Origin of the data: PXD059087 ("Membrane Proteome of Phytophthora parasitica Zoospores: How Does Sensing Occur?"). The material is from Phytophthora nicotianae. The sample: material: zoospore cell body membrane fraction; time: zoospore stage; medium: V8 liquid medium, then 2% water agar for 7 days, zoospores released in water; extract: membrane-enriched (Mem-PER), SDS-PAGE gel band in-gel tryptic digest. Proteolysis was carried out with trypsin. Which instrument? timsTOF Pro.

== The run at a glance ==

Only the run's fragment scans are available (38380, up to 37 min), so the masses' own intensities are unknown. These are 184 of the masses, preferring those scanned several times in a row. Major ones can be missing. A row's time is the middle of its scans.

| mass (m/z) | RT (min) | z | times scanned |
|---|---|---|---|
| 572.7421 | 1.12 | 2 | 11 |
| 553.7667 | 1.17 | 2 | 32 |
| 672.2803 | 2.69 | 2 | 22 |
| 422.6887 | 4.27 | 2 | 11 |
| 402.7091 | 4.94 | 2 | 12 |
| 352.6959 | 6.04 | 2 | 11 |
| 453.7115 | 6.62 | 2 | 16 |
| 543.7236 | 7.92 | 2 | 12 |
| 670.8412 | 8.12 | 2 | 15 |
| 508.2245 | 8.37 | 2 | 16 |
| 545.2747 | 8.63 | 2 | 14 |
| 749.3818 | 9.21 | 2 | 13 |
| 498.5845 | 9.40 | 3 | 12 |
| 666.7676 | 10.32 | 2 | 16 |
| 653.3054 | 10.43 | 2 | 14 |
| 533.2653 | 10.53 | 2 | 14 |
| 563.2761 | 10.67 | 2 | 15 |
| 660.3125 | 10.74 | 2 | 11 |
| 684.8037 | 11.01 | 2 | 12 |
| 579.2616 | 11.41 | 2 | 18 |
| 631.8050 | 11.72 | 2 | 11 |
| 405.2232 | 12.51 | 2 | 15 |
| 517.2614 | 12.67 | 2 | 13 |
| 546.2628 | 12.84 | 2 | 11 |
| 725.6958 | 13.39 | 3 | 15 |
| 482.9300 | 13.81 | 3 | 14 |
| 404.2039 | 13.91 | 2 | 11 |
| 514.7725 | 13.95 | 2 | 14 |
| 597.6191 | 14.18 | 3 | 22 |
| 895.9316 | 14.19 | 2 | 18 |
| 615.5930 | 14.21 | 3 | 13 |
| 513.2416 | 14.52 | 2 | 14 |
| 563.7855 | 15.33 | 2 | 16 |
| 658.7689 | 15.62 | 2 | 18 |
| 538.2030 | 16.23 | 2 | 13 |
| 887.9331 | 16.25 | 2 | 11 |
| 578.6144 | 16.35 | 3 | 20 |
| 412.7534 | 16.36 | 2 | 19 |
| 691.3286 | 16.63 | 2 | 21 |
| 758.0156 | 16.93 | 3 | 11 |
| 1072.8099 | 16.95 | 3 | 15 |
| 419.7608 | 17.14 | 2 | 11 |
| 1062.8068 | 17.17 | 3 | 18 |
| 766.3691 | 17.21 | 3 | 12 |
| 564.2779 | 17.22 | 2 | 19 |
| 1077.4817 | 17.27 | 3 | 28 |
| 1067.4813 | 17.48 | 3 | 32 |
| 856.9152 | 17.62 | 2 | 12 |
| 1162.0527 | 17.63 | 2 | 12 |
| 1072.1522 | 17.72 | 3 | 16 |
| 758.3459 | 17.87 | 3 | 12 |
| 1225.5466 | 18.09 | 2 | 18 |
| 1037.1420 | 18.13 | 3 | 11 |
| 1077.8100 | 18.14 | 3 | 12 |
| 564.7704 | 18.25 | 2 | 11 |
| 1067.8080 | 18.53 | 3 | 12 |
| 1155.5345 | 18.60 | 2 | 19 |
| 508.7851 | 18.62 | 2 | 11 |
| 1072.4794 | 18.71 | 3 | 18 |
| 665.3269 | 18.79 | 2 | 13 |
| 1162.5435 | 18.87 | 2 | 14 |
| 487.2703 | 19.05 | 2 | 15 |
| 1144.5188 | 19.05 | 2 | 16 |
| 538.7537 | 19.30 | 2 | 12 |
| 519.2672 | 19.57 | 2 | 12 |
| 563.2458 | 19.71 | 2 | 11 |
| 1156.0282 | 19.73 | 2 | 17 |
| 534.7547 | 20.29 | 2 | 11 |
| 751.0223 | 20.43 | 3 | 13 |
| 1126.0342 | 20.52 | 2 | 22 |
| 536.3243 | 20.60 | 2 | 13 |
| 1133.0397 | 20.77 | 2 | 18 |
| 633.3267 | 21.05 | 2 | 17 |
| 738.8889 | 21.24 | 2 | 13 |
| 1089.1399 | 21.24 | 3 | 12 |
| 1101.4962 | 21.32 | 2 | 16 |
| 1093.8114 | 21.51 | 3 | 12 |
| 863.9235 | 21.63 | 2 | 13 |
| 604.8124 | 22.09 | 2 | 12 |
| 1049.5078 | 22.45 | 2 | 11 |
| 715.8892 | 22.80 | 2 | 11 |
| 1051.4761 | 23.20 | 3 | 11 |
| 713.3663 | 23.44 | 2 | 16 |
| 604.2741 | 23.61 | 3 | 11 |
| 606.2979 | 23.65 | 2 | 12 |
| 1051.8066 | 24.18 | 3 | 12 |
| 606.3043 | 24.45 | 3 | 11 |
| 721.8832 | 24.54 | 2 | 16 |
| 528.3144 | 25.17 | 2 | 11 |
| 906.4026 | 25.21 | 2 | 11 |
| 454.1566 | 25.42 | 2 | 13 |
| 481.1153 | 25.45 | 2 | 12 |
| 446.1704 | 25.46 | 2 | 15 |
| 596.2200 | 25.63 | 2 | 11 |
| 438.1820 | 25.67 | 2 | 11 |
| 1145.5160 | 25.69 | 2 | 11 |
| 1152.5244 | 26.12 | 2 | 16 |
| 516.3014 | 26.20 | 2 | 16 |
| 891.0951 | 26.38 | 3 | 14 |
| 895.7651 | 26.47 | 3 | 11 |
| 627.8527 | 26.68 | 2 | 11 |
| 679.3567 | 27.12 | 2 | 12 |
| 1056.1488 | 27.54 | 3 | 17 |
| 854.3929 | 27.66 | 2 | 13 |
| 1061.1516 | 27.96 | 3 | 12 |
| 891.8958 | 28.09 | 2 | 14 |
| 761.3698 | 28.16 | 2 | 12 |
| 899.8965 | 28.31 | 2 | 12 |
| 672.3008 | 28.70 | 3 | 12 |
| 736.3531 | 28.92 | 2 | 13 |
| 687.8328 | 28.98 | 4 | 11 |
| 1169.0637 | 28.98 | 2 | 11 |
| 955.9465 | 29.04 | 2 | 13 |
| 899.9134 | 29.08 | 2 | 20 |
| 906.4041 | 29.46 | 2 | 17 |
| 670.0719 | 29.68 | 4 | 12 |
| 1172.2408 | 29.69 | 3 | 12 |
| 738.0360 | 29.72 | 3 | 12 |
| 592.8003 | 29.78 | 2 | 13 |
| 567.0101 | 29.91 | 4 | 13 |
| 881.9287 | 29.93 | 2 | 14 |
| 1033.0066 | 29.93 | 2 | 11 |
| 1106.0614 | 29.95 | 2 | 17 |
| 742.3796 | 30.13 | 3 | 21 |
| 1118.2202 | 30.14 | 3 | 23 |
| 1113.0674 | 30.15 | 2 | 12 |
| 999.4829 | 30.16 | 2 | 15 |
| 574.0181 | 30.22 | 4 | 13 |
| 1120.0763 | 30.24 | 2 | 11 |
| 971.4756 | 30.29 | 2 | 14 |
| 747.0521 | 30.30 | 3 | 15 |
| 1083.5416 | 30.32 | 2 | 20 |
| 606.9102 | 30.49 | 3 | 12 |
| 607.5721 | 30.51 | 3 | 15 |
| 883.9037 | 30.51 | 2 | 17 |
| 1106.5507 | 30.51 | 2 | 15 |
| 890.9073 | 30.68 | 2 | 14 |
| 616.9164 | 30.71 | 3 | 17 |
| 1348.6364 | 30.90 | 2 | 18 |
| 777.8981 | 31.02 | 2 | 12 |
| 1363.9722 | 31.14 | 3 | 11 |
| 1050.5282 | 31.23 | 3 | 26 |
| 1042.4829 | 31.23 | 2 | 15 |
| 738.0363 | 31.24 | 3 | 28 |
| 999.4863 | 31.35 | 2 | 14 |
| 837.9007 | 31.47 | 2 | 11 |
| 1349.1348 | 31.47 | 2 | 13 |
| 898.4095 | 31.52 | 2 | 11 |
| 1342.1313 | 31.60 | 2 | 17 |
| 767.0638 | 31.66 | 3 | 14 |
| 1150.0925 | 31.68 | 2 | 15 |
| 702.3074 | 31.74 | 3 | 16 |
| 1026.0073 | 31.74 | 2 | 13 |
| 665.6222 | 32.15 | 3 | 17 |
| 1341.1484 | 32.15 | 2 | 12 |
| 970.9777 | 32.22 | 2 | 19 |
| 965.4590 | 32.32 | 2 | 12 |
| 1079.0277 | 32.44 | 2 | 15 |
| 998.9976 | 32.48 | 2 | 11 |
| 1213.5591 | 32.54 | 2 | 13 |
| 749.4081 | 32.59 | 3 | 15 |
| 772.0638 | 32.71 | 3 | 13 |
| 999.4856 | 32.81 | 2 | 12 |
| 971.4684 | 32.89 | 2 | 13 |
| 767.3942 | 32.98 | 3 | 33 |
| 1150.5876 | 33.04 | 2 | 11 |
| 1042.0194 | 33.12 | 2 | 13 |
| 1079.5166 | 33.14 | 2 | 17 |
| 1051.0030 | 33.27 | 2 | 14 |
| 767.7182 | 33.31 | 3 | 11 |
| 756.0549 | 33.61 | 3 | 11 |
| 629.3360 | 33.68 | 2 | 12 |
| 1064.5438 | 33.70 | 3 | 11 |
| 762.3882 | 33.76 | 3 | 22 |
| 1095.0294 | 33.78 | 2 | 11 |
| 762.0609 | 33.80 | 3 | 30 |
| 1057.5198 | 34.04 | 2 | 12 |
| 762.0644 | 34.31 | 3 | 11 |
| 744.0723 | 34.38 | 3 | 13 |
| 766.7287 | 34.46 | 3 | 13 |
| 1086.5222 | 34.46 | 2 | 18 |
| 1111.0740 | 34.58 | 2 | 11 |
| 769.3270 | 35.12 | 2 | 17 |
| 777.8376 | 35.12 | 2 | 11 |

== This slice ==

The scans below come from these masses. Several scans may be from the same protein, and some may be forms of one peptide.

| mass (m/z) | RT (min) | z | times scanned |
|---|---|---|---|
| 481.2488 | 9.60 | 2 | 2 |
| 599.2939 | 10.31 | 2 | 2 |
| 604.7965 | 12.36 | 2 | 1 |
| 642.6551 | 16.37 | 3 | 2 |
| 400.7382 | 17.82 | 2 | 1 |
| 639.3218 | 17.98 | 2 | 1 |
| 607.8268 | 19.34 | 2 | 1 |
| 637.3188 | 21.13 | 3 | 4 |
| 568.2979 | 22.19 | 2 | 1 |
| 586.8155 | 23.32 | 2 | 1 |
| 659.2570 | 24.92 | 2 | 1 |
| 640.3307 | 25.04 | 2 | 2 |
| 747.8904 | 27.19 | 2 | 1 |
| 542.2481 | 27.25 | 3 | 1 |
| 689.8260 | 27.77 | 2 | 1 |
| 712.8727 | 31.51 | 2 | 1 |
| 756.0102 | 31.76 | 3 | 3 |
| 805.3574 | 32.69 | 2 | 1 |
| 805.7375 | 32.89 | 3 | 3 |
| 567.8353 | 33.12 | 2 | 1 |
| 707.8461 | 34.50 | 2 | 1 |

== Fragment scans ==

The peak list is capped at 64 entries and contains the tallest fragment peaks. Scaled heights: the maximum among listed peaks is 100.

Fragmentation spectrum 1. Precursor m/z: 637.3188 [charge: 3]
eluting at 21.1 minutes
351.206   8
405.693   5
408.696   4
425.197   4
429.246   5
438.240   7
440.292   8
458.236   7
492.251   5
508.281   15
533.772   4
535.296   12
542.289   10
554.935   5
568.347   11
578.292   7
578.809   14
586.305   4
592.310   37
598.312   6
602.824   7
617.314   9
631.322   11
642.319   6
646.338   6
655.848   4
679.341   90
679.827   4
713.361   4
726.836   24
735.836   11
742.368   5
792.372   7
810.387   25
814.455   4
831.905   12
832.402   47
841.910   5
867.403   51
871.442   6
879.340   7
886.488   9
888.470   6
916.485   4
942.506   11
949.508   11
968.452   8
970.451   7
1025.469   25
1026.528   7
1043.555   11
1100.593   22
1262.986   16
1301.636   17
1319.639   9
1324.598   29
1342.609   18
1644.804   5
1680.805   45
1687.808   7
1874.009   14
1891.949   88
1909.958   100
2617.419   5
Shortlist:
- TKPIQGPYGTGMSGPSFGK (confidence 0.99)
Peak identities: y3 351.206, y4 438.240, y5 535.296, y6 592.310, y7 679.341, y8 810.387, y8^2 405.693, y9 867.403, y10 968.452, y11 1025.469, y14 1342.609, y15^2 735.836, y16^2 792.372, y17 1680.805, b4 440.292, b5 568.347, b9 942.506, b10 1043.555, b11 1100.593, y9-18^2 425.197, y14-18 1324.598, y15-18^2 726.836, y17-18^2 831.905, y17-17^2 832.402, b10-17 1026.528, b13-17 1301.636, b14-17^2 679.827, prec-18^3 631.322, prec 1909.958

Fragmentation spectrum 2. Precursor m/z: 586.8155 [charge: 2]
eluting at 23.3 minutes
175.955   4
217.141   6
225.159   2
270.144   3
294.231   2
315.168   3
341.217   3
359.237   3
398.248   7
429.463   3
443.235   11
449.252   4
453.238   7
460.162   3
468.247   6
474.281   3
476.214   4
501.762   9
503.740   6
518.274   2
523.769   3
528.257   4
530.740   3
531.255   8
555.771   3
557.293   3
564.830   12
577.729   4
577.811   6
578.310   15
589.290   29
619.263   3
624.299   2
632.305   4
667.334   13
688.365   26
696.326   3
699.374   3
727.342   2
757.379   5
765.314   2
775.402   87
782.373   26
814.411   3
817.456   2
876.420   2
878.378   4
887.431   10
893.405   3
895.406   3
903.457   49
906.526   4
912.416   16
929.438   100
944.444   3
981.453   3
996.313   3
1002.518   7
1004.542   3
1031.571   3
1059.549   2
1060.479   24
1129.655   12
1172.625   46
Shortlist:
- LGVQSVDDAIR (confidence 0.99)
Peak identities: y3 359.237, y5 589.290, y6 688.365, y7 775.402, y8 903.457, y9 1002.518, y9^2 501.762, y10 1059.549, b7 699.374, y7-18 757.379, b5-17 468.247, prec-18^2 577.811, prec-17^2 578.310, prec 1172.625, internal VQS 315.168

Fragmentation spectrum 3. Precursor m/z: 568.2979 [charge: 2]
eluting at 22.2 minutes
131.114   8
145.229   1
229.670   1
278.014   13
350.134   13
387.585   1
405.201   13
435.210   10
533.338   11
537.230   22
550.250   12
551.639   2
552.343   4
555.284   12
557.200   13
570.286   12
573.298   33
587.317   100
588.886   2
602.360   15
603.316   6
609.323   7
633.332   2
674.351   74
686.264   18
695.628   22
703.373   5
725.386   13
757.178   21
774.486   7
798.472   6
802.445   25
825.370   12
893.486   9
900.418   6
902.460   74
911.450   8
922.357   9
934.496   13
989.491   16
Shortlist: not identified

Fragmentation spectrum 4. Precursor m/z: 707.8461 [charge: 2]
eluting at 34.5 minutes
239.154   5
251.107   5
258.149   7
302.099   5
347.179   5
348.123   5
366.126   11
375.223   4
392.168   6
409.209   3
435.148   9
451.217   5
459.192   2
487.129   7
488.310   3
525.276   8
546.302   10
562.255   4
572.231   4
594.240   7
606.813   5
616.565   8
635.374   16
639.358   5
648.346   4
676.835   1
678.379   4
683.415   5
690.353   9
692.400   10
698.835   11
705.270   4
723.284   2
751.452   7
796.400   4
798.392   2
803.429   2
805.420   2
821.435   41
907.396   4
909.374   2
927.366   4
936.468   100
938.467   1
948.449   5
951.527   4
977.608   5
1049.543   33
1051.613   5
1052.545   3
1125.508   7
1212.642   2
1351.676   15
Shortlist:
- DSYLDEGFILDK (confidence 0.90)
- DSYLDEGFLLDK (confidence 0.05)
The I/L forms fit the peaks equally well.
Peak identities under the best match: y3 375.223, y4 488.310, y5 635.374, y6 692.400, y7 821.435, y8 936.468, y9 1049.543, y9^2 525.276, y10^2 606.813, b3 366.126, b5 594.240, b6 723.284, b8 927.366, y7-18 803.429, b3-18 348.123, b6-18 705.270, b8-18 909.374, prec-18^2 698.835, internal DEG 302.099

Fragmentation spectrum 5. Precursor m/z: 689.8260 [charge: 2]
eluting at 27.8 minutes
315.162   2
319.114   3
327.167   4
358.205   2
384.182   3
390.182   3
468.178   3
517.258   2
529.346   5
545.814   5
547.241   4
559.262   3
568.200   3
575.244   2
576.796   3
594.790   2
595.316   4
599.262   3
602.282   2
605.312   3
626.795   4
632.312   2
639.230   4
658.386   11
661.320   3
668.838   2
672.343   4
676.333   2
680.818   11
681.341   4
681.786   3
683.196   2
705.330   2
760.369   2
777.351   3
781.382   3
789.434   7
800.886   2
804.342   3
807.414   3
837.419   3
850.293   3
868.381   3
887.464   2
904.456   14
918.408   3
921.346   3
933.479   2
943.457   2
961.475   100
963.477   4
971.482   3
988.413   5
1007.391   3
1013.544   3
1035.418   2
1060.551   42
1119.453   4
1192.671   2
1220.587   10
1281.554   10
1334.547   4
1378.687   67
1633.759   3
Shortlist:
- TGC(+57.02)VGDMEALGIR (confidence 0.99)
Peak identities: y5 529.346, y6 658.386, y7 789.434, y8 904.456, y9 961.475, y10 1060.551, y11 1220.587, b8 850.293, b9 921.346, y9-18 943.457, y11-17^2 602.282, prec-18^2 680.818

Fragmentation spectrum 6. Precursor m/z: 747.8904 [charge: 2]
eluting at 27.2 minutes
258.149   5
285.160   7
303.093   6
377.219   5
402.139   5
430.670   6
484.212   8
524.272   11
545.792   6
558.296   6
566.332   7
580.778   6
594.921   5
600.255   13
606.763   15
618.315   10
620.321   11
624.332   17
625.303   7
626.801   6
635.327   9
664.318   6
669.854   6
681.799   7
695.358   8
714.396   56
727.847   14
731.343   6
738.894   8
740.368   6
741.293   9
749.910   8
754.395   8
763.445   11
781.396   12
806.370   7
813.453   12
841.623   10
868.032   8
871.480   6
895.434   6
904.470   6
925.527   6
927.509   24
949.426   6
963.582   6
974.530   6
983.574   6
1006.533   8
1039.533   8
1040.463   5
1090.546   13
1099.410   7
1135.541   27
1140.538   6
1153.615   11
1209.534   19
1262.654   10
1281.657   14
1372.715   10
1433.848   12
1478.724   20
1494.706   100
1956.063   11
Shortlist:
- TGVFYGGVPISQNR (confidence 0.90)
Peak identities: y6 714.396, y9 927.509, y10^2 545.792, b3 258.149, b6 625.303, b8 781.396, b7-18 664.318, prec-18^2 738.894

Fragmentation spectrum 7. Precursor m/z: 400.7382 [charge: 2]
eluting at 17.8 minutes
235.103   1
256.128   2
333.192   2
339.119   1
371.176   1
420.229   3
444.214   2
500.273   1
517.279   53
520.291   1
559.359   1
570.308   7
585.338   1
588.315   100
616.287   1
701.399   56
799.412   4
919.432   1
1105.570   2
Shortlist:
- VLAPSWK (confidence 0.99)
Peak identities: y2 333.192, y3 420.229, y4 517.279, y5 588.315, y6 701.399, y5-18 570.308, internal APS 256.128

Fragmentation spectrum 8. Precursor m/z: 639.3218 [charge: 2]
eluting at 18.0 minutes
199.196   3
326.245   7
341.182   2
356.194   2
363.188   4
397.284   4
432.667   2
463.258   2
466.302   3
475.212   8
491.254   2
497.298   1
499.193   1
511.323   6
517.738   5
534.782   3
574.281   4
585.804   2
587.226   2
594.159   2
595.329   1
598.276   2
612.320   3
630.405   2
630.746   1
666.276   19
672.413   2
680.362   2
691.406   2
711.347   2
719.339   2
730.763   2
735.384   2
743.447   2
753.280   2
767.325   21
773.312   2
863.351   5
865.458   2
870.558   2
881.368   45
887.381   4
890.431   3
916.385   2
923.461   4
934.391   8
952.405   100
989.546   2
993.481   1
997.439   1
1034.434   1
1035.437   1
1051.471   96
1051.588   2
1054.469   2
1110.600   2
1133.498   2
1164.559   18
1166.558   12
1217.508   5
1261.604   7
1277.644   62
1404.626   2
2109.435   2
Shortlist:
- ILVANTGMDTDK (confidence 0.99)
Peak identities: y3 363.188, y6 666.276, y7 767.325, y8 881.368, y9 952.405, y10 1051.471, y11 1164.559, b3 326.245, b4 397.284, b5 511.323, y8-18 863.351, y9-18 934.391, prec 1277.644

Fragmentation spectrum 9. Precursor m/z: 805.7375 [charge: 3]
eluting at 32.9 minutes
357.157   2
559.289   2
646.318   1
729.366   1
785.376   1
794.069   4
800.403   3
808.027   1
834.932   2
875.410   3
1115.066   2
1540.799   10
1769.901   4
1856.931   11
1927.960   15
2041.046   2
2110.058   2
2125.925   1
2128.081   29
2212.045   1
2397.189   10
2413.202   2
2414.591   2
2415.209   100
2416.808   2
Shortlist:
- WTSIASTQPVGTTTFEHWPIR (confidence 0.90)
Peak identities: y13 1540.799, y14^2 834.932, y15 1769.901, y16 1856.931, y17 1927.960, y18 2041.046, y19 2128.081, y20^2 1115.066, b5 559.289, b6 646.318, b8 875.410, y19-18 2110.058, b3-18 357.157, b7-18 729.366, prec 2415.209

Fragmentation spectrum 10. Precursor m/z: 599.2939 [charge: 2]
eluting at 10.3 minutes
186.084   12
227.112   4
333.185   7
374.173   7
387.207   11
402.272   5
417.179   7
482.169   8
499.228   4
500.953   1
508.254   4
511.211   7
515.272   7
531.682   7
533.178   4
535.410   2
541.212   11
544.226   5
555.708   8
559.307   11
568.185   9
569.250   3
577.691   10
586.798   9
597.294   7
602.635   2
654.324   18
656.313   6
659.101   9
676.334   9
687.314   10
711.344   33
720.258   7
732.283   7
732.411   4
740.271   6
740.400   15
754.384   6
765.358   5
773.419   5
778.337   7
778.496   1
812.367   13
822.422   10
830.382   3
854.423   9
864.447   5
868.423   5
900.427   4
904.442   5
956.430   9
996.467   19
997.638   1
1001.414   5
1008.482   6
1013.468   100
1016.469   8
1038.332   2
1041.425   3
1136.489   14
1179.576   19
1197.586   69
Shortlist:
- ALGGSTGGYTTGR (confidence 0.85)
Peak identities: y3 333.185, y5 597.294, y6 654.324, y7 711.344, y10 956.430, y11 1013.468, prec 1197.586

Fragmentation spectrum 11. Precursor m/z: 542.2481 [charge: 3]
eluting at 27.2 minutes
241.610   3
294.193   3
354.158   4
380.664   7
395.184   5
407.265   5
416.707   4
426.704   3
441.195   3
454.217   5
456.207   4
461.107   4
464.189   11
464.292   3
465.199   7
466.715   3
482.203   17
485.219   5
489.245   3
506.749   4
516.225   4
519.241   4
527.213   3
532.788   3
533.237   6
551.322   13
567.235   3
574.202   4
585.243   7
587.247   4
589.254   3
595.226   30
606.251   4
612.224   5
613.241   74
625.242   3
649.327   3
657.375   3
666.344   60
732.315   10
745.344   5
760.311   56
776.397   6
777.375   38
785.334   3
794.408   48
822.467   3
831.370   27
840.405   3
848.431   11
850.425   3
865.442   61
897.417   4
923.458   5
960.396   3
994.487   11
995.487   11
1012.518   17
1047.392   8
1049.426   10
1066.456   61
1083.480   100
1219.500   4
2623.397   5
Shortlist:
- HGEASMFAQDSGIFK (confidence 0.99)
Peak identities: y3 407.265, y4 464.292, y5 551.322, y6 666.344, y7 794.408, y8 865.442, y9 1012.518, y9^2 506.749, b5 482.203, b6 613.241, b7 760.311, b7^2 380.664, y6-17 649.327, y7-18 776.397, y7-17 777.375, y8-17 848.431, y9-18 994.487, y9-17 995.487, b5-18 464.189, b6-18 595.226, a6 585.243, a7 732.315

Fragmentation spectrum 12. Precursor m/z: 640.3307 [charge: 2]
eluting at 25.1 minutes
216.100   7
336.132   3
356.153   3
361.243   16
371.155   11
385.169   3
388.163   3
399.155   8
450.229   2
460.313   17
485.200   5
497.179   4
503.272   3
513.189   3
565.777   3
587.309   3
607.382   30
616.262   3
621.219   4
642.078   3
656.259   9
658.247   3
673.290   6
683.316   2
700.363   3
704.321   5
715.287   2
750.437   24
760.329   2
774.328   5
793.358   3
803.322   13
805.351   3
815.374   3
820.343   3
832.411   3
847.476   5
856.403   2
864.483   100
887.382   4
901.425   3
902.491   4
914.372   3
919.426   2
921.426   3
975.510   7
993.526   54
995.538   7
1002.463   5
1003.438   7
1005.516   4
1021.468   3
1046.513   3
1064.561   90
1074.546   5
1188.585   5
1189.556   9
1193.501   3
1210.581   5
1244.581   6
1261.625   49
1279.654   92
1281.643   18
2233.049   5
Shortlist:
- TNAENE(+14.02)FVTIK (confidence 0.90)
Peak identities: y3 361.243, y4 460.313, y5 607.382, y6 750.437, y7 864.483, y8 993.526, y9 1064.561, b2 216.100, b6 673.290, b7 820.343, b8 919.426, y8-18 975.510, b4-17 399.155, b5-17 513.189, b6-17 656.259, b7-17 803.322, b9-18 1002.463, b9-17 1003.438, prec 1279.654

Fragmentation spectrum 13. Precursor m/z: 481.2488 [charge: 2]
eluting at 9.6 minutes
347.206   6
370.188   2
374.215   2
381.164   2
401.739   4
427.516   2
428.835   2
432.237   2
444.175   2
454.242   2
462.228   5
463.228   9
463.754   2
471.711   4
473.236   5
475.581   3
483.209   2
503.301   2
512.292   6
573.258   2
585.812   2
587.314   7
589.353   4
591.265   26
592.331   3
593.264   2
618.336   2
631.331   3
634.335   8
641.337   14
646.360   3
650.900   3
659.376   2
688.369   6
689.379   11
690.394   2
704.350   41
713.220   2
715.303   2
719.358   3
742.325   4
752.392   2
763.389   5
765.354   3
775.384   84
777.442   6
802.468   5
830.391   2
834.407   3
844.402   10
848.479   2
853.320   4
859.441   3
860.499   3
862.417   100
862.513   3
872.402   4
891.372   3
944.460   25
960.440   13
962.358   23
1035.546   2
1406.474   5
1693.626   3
Shortlist:
- VSAIEDAEK (confidence 0.99)
Peak identities: y4 462.228, y5 591.265, y6 704.350, y7 775.384, y8 862.417, y5-18 573.258, y8-18 844.402

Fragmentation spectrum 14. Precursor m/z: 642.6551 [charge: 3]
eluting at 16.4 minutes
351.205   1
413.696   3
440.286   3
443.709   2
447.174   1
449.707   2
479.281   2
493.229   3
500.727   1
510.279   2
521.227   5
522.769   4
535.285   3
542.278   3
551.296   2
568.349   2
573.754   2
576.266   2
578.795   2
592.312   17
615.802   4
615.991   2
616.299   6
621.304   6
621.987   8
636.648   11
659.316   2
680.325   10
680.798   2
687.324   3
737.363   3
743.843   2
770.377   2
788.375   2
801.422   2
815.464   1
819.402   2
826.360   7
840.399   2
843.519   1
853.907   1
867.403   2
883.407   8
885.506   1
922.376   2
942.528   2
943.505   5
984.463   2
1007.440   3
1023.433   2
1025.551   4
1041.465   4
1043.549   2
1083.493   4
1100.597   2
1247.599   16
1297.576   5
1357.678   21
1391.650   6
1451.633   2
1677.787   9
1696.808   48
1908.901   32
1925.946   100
Against scan 1, the neutral mass is about 16.01 Da heavier. The peaks in common include scan 1's b4, b5, b10, y3, y5 and y6. Shifted by that mass, divided by the ion's charge: scan 1's y8^2 to 413.696, y9 to 883.407, y10 to 984.463, y11 to 1041.465, y15^2 to 743.843.
Shortlist:
- TKPIQGPYGTGM(+15.99)SGPSFGK (confidence 0.99)
Peak identities: y3 351.205, y5 535.285, y6 592.312, y8 826.360, y8^2 413.696, y9 883.407, y10 984.463, y11 1041.465, y11^2 521.227, y15^2 743.843, y17 1696.808, b4 440.286, b5 568.349, b10 1043.549, b12 1247.599, b14 1391.650, b16^2 788.375, y9-64 819.402, y17-17^2 840.399, b10-18 1025.551, b11-17^2 542.278, b12-17^2 615.802, b13-17^2 659.316, b14-18^2 687.324, prec-18^3 636.648, prec 1925.946, b12-17^2 13C 616.299

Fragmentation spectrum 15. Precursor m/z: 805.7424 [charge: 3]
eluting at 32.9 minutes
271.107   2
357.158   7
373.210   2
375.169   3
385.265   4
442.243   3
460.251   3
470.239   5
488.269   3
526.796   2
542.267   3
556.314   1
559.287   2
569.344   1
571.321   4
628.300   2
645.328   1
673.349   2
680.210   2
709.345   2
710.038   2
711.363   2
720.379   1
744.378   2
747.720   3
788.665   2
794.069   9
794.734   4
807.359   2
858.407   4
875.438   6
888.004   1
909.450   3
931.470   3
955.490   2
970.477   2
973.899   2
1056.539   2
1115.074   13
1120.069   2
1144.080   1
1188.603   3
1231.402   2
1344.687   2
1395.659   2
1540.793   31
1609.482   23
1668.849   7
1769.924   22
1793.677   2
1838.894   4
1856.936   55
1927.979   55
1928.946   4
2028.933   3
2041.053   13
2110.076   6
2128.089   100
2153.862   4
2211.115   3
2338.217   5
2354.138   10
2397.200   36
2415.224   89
The same precursor as scan 9 and at about the same time. Recurring here: that scan's b5, y13, y15, y16, y17, y18, y19 and y20^2.
Shortlist:
- WTSIASTQPVGTTTFEHWPIR (confidence 0.90)
Peak identities: y11 1344.687, y13 1540.793, y14 1668.849, y15 1769.924, y16 1856.936, y17 1927.979, y18 2041.053, y19 2128.089, y19^3 710.038, y20^2 1115.074, b3 375.169, b5 559.287, b8 875.438, y16-18 1838.894, y17-18^2 955.490, y19-18 2110.076, y20-18 2211.115, b3-18 357.158, b4-18 470.239, b6-18 628.300, b8-17 858.407, prec 2415.224, internal TSIA 373.210

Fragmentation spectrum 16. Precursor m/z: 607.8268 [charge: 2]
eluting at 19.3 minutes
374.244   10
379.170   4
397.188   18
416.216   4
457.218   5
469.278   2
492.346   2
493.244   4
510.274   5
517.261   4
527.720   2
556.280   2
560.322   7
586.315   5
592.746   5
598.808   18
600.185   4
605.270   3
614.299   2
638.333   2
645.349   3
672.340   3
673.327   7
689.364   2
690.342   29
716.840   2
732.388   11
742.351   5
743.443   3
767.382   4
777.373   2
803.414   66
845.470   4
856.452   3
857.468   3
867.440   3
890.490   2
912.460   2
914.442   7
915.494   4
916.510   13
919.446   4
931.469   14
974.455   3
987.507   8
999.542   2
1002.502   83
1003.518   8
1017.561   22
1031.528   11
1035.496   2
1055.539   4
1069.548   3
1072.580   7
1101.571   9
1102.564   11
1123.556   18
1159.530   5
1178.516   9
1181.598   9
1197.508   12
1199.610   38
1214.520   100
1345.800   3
Shortlist:
- LVAQGGEWINK (confidence 0.99)
Peak identities: y3 374.244, y4 560.322, y5 689.364, y7 803.414, y8 931.469, y9 1002.502, y10 1101.571, b5 469.278, y5-17 672.340, y8-17 914.442, y9-17^2 493.244

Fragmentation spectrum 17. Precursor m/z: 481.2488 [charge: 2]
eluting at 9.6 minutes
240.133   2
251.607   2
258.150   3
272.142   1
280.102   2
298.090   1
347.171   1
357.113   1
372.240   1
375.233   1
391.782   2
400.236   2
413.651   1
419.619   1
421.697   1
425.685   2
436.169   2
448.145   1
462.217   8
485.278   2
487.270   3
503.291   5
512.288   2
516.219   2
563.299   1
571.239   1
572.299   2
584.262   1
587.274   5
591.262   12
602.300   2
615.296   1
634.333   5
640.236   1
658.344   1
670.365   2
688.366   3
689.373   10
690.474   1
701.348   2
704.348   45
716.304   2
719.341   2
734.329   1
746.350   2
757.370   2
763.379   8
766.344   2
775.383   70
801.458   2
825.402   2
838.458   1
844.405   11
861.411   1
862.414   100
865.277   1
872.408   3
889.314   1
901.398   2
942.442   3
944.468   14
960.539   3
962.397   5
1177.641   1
The same precursor as scan 13 and at about the same time. Shared peaks include scan 13's y4, y5, y6, y7 and y8.
Shortlist:
- VSAIEDAEK (confidence 0.99)
Peak identities: y4 462.217, y5 591.262, y6 704.348, y7 775.383, y8 862.414, b3 258.150, b6 615.296, y7-18 757.370, y8-18 844.405, b3-18 240.133

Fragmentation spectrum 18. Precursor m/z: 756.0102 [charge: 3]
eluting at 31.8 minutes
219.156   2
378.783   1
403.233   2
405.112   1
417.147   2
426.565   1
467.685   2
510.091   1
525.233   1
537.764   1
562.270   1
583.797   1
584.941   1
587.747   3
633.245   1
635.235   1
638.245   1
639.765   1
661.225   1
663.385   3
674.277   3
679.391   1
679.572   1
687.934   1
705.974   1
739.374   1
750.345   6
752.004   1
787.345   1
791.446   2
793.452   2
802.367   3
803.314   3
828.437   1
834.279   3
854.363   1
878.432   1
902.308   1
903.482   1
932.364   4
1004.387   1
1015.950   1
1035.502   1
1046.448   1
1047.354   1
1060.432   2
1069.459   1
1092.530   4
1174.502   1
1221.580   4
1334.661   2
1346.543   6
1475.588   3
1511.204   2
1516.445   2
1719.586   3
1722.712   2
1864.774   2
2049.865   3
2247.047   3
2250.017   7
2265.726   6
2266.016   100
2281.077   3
Shortlist: no peptide assigned

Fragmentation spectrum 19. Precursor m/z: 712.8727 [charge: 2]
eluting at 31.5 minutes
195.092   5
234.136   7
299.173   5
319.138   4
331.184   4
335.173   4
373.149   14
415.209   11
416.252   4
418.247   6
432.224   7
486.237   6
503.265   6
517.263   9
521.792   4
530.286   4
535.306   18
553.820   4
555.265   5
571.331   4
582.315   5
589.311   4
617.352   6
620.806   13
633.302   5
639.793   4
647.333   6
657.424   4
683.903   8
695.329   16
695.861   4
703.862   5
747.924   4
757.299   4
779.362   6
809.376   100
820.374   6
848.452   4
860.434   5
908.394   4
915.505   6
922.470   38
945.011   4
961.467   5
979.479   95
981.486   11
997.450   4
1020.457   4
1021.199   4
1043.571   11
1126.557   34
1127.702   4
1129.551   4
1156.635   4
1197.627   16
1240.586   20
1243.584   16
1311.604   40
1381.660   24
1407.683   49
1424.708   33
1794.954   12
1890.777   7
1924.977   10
Shortlist:
- IANFGINC(+57.02)FVNR (confidence 0.90)
Peak identities: y4 535.306, y5 695.329, y6 809.376, y7 922.470, y8 979.479, y9 1126.557, y10 1240.586, y10^2 620.806, y11 1311.604, b3 299.173, b5 503.265, y9-17^2 555.265, b5-17 486.237, b9-17 1020.457, prec-18^2 703.862, internal NFGI 432.224

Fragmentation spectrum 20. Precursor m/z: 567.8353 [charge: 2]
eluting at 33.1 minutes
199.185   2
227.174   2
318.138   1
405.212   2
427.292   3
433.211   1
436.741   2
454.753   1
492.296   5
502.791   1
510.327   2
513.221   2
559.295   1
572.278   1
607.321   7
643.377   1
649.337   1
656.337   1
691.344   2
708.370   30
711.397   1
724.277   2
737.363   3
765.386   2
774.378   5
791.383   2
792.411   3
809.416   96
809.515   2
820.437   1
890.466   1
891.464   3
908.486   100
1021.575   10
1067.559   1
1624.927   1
Shortlist:
- ILVTTDLFGR (confidence 0.99)
Peak identities: y4 492.296, y5 607.321, y6 708.370, y7 809.416, y7^2 405.212, y8 908.486, y9 1021.575, b2 227.174, b4 427.292, y6-17 691.344, y8-18 890.466, y8-17 891.464, b5-18 510.327, internal DLFG 433.211

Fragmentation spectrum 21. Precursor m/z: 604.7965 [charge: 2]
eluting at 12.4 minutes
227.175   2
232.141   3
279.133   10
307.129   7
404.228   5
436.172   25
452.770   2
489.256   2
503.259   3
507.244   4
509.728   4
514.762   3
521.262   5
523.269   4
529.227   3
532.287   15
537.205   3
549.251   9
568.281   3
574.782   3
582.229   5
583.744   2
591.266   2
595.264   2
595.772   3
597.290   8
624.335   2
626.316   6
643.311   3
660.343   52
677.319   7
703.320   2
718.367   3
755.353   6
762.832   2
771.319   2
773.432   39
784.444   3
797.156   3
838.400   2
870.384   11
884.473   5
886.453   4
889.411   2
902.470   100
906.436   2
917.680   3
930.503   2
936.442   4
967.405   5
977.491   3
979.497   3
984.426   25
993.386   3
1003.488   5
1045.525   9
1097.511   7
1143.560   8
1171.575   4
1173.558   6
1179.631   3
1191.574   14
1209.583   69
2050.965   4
Shortlist:
- YE(+14.02)ELQQTAGR (confidence 0.90)
Peak identities: y2 232.141, y4 404.228, y5 532.287, y6 660.343, y7 773.432, y8 902.470, y9 1045.525, y9^2 523.269, b2 307.129, b3 436.172, b4 549.251, b5 677.319, b7 906.436, y6-17 643.311, y8-18 884.473, y9-17^2 514.762, b7-17 889.411, a2 279.133, a4 521.262

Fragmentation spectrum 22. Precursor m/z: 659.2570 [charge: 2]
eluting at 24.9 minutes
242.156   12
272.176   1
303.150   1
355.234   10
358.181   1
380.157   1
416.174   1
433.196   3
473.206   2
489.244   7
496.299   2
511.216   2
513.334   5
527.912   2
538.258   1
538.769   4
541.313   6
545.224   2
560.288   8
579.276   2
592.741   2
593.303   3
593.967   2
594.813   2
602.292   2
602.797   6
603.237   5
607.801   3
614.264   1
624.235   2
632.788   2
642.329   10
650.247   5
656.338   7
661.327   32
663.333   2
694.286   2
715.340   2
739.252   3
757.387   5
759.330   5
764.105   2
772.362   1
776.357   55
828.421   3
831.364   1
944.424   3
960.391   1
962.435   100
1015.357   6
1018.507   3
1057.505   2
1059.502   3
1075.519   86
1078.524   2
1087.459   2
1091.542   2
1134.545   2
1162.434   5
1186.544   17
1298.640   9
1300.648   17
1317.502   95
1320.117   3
Shortlist: none found
Seems to contain ions of: LQIWDTAGQER, charge 2, m/z 658.83; its peaks: b3 355.234, y4 489.244, b4 541.313, b5 656.338, y6 661.327, b6 757.387, y7 776.357, b7 828.421, y8 962.435, y9 1075.519

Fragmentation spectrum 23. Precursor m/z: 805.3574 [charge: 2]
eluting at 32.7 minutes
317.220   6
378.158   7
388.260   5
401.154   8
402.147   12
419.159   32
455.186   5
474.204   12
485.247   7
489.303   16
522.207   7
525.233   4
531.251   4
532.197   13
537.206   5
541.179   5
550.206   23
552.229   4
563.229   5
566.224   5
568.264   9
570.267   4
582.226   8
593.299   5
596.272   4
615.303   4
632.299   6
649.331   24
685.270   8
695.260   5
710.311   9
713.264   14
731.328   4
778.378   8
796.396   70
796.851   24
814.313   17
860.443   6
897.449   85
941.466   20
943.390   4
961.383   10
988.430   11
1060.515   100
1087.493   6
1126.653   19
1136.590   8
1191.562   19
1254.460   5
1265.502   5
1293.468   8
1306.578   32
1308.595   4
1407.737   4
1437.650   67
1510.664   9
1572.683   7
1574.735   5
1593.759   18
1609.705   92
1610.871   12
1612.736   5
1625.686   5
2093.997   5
Shortlist:
- TAMDMYTFC(+57.02)TALGK (confidence 0.99)
Peak identities: y3 317.220, y4 388.260, y5 489.303, y6 649.331, y7 796.396, y8 897.449, y9 1060.515, y10 1191.562, y10^2 596.272, y11 1306.578, b4 419.159, b5 550.206, b6 713.264, b7 814.313, b8 961.383, y6-17 632.299, y7-18 778.378, y12-18^2 710.311, b4-18 401.154, b5-18 532.197, b6-18 695.260, a5 522.207, a6 685.270, prec-17^2 796.851, prec 1609.705, internal MDMY 541.179

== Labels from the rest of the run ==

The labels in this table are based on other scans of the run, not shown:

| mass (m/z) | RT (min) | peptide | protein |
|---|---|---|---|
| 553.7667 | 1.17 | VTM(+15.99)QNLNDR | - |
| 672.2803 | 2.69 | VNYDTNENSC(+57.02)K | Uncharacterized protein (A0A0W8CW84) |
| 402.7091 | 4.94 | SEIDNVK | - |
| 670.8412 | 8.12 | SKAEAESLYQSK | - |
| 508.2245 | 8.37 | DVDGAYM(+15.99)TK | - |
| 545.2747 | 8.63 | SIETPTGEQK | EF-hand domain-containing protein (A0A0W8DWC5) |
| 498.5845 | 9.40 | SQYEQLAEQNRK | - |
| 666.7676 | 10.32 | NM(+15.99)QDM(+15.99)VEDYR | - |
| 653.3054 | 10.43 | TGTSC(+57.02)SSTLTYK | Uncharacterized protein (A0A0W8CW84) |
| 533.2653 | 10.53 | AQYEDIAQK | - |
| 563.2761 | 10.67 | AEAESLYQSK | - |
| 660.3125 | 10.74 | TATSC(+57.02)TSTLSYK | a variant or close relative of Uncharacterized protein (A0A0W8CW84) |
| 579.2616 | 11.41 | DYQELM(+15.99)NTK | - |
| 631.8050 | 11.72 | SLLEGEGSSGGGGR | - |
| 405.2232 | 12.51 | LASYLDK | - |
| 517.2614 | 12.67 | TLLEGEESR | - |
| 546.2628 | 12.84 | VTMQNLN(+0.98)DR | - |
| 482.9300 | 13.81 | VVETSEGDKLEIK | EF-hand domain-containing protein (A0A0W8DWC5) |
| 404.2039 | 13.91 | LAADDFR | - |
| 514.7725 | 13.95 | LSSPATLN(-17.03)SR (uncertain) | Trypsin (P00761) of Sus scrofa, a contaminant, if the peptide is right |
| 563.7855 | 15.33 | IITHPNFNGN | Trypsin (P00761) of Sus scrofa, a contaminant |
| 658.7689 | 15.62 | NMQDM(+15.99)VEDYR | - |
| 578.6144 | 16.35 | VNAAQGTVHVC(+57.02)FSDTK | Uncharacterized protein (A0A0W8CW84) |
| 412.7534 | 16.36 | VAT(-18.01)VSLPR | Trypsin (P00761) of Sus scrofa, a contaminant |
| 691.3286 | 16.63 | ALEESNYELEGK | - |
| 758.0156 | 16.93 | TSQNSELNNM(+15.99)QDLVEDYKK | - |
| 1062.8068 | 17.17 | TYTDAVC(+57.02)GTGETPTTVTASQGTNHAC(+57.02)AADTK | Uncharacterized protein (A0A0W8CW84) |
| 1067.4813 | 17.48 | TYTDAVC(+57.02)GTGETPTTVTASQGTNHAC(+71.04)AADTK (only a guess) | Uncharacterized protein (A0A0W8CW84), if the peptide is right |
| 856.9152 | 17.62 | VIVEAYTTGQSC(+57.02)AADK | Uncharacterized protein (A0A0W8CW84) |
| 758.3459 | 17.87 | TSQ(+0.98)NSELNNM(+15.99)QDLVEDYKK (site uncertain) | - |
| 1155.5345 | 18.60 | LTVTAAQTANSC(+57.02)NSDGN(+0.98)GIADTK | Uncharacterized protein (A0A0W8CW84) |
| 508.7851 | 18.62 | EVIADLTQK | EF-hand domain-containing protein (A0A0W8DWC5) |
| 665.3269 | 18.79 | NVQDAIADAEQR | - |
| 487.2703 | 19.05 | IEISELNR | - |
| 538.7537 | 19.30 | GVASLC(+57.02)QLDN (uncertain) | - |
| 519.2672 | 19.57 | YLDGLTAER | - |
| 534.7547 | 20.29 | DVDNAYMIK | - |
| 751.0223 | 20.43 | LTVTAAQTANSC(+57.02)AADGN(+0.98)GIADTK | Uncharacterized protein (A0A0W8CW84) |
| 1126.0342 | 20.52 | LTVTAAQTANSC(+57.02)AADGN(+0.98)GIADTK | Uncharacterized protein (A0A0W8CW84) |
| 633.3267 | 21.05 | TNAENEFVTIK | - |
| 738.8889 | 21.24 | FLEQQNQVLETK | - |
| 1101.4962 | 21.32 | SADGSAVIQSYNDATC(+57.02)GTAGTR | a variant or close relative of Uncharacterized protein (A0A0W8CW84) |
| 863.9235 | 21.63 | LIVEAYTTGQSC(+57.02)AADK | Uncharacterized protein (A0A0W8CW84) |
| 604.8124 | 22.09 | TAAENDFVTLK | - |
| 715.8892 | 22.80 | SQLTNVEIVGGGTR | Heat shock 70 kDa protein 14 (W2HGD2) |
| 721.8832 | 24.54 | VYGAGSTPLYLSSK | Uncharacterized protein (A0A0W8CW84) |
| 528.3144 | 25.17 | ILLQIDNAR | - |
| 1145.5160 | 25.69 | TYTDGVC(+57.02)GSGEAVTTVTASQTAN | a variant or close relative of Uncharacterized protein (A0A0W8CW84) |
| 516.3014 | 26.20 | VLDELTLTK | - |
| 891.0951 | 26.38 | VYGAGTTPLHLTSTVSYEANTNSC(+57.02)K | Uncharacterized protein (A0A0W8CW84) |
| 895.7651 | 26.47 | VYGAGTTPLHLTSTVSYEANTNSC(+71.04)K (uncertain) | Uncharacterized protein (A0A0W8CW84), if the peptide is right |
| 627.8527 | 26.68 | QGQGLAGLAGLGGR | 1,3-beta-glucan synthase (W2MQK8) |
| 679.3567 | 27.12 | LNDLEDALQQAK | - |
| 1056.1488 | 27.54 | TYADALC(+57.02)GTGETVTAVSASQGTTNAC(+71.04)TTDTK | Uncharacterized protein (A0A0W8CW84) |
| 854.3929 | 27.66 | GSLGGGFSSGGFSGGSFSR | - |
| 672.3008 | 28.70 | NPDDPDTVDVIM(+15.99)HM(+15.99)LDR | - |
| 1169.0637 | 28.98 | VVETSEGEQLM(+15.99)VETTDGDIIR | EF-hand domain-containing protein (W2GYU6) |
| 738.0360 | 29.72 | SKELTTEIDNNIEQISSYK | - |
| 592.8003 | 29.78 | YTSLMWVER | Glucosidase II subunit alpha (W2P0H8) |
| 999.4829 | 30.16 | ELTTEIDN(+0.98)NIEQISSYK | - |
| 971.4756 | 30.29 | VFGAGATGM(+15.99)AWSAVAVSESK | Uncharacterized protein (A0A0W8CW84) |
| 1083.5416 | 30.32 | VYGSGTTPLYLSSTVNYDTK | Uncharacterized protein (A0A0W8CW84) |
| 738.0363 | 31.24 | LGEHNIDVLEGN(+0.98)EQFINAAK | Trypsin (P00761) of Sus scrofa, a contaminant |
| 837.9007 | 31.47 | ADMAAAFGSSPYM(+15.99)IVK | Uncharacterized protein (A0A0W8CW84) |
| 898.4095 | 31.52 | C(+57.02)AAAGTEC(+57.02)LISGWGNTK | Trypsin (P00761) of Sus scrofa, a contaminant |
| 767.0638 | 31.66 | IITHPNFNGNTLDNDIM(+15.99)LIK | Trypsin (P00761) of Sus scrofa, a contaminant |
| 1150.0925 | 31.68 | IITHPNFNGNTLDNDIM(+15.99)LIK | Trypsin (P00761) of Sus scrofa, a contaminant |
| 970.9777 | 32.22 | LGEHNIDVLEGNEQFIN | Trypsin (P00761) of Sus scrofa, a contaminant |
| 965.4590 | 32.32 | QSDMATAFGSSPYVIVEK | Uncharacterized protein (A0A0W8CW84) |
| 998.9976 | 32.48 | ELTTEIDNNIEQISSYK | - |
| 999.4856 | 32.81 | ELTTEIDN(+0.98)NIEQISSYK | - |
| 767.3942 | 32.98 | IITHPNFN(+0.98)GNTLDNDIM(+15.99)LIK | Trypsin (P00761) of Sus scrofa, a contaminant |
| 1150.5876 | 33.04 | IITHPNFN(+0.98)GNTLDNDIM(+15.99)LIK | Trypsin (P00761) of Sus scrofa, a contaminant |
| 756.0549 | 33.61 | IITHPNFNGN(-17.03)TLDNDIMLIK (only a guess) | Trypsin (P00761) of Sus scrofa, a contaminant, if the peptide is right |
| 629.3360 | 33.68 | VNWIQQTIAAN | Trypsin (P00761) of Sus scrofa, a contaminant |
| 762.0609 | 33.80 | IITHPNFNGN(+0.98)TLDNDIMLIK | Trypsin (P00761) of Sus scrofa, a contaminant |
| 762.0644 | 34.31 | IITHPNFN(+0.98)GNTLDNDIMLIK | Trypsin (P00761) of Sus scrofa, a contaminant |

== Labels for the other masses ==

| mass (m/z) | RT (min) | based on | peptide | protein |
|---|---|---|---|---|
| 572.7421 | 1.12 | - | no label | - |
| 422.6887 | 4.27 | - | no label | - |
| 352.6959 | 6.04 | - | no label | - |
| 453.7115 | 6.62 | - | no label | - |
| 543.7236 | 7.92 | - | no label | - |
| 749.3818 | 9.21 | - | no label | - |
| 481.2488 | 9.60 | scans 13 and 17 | VSAIEDAEK | CCT-beta (W2LS67) |
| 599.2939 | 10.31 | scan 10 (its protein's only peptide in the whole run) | ALGGSTGGYTTGR | 2-amino-3-ketobutyrate coenzyme A ligase, mitochondrial (W2GL64) (rests on one peptide) |
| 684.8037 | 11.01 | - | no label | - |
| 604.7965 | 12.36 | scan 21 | YE(+14.02)ELQQTAGR | - |
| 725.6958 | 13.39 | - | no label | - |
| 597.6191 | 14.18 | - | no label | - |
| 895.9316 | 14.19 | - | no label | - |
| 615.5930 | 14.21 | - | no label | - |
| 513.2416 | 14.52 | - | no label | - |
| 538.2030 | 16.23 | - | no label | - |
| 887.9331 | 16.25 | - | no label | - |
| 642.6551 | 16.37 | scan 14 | TKPIQGPYGTGM(+15.99)SGPSFGK | Glucose-6-phosphate 1-epimerase (A0A0W8DDR4) |
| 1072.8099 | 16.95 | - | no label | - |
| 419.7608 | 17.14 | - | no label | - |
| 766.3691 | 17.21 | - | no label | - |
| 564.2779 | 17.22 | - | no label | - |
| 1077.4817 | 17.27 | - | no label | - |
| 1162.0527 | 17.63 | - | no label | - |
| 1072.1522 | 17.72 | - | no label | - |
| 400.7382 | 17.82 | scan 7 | VLAPSWK | Glucose-6-phosphate 1-epimerase (A0A0W8DDR4) |
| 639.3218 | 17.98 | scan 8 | ILVANTGMDTDK | CCT-beta (W2LS67) |
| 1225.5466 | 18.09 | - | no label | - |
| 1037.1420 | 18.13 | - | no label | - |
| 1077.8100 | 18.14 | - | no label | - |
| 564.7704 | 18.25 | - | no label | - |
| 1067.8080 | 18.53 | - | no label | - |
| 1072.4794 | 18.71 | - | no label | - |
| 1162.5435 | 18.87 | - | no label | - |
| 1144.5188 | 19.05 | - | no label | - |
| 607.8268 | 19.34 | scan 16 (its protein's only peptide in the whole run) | LVAQGGEWINK | asparagine synthase (glutamine-hydrolyzing) (W2P812) (rests on one peptide) |
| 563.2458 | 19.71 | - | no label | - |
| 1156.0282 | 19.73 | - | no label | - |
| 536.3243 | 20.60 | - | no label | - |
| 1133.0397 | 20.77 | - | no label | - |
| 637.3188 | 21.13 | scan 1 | TKPIQGPYGTGMSGPSFGK | Glucose-6-phosphate 1-epimerase (A0A0W8DDR4) |
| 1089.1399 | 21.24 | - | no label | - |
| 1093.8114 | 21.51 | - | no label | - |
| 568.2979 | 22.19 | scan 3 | no label | - |
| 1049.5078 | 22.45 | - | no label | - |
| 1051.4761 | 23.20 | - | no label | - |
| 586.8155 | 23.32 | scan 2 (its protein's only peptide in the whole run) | LGVQSVDDAIR | ABC transporter A family member 1 (A0A0W8AZE9) (rests on one peptide) |
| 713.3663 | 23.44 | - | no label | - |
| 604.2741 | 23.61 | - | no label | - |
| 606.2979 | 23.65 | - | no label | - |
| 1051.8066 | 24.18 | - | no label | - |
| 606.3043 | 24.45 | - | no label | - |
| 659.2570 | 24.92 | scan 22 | no label | - |
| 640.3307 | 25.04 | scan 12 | TNAENE(+14.02)FVTIK | - |
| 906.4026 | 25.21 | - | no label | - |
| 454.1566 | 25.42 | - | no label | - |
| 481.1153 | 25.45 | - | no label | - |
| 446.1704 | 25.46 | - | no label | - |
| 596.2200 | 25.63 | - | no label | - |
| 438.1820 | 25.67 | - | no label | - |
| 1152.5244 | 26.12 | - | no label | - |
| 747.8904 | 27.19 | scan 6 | TGVFYGGVPISQNR | RNA helicase (W2NLS8) |
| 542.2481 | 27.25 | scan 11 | HGEASMFAQDSGIFK | Glucose-6-phosphate 1-epimerase (A0A0W8DDR4) |
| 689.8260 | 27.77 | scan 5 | TGC(+57.02)VGDMEALGIR | CCT-beta (W2LS67) |
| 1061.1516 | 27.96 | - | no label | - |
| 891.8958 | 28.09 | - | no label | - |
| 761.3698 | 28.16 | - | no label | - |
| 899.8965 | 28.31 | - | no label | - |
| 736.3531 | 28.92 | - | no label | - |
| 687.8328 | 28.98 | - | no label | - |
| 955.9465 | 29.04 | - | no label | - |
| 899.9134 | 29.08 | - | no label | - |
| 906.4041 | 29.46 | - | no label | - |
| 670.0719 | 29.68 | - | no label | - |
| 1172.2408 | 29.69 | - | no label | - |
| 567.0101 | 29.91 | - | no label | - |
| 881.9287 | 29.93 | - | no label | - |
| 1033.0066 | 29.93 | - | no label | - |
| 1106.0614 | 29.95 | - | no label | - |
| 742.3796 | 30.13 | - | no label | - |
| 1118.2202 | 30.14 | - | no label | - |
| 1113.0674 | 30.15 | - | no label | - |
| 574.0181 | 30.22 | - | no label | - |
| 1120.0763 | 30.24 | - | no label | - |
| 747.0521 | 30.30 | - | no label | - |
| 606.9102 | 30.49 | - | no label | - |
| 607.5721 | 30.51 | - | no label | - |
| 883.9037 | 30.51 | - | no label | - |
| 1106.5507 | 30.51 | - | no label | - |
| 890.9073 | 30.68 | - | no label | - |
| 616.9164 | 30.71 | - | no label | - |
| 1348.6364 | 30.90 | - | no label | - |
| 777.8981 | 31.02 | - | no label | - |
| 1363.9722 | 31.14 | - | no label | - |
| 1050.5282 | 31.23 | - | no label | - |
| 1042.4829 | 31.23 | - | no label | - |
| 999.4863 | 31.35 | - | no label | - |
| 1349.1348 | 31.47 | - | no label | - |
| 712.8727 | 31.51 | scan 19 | IANFGINC(+57.02)FVNR | CCT-beta (W2LS67) |
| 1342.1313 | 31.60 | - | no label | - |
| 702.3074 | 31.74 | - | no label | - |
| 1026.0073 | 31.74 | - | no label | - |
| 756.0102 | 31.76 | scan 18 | no label | - |
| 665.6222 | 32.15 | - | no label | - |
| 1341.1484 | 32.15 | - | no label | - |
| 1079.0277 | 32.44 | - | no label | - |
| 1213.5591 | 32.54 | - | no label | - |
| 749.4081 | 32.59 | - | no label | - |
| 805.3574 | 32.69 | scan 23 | TAMDMYTFC(+57.02)TALGK | Glucose-6-phosphate 1-epimerase (A0A0W8DDR4) |
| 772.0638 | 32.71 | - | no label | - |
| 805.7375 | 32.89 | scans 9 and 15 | WTSIASTQPVGTTTFEHWPIR | Glucose-6-phosphate 1-epimerase (A0A0W8DDR4) |
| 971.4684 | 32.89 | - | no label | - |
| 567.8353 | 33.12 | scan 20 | ILVTTDLFGR | RNA helicase (W2NLS8) |
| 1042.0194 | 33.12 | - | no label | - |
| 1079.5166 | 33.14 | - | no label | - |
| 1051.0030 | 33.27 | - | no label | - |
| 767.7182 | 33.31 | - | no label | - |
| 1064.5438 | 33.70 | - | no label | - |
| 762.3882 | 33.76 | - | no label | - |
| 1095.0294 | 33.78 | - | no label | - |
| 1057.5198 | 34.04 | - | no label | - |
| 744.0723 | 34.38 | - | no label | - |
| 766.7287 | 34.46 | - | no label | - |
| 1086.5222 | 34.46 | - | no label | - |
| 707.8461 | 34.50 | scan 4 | DSYLDEGFILDK | CCT-beta (W2LS67) |
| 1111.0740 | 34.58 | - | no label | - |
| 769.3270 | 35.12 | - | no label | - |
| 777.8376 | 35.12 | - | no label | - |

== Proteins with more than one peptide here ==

- Scans 1, 7, 9, 11, 14, 15 and 23: 5 peptides of Glucose-6-phosphate 1-epimerase (AM588_10007582, A0A0W8DDR4). These scans cover residues 96-110, 172-185, 281-301, 375-381 and 500-518 of its 750 residues.
- Scans 4, 5, 8, 13, 17 and 19: 5 peptides of CCT-beta (L914_03002, W2LS67). These scans cover residues 224-235, 250-261, 277-285, 295-306 and 495-507 of its 544 residues.
- Scans 6 and 20: 2 peptides of RNA helicase (L914_06822, W2NLS8). These scans cover residues 147-160 and 342-351 of its 428 residues.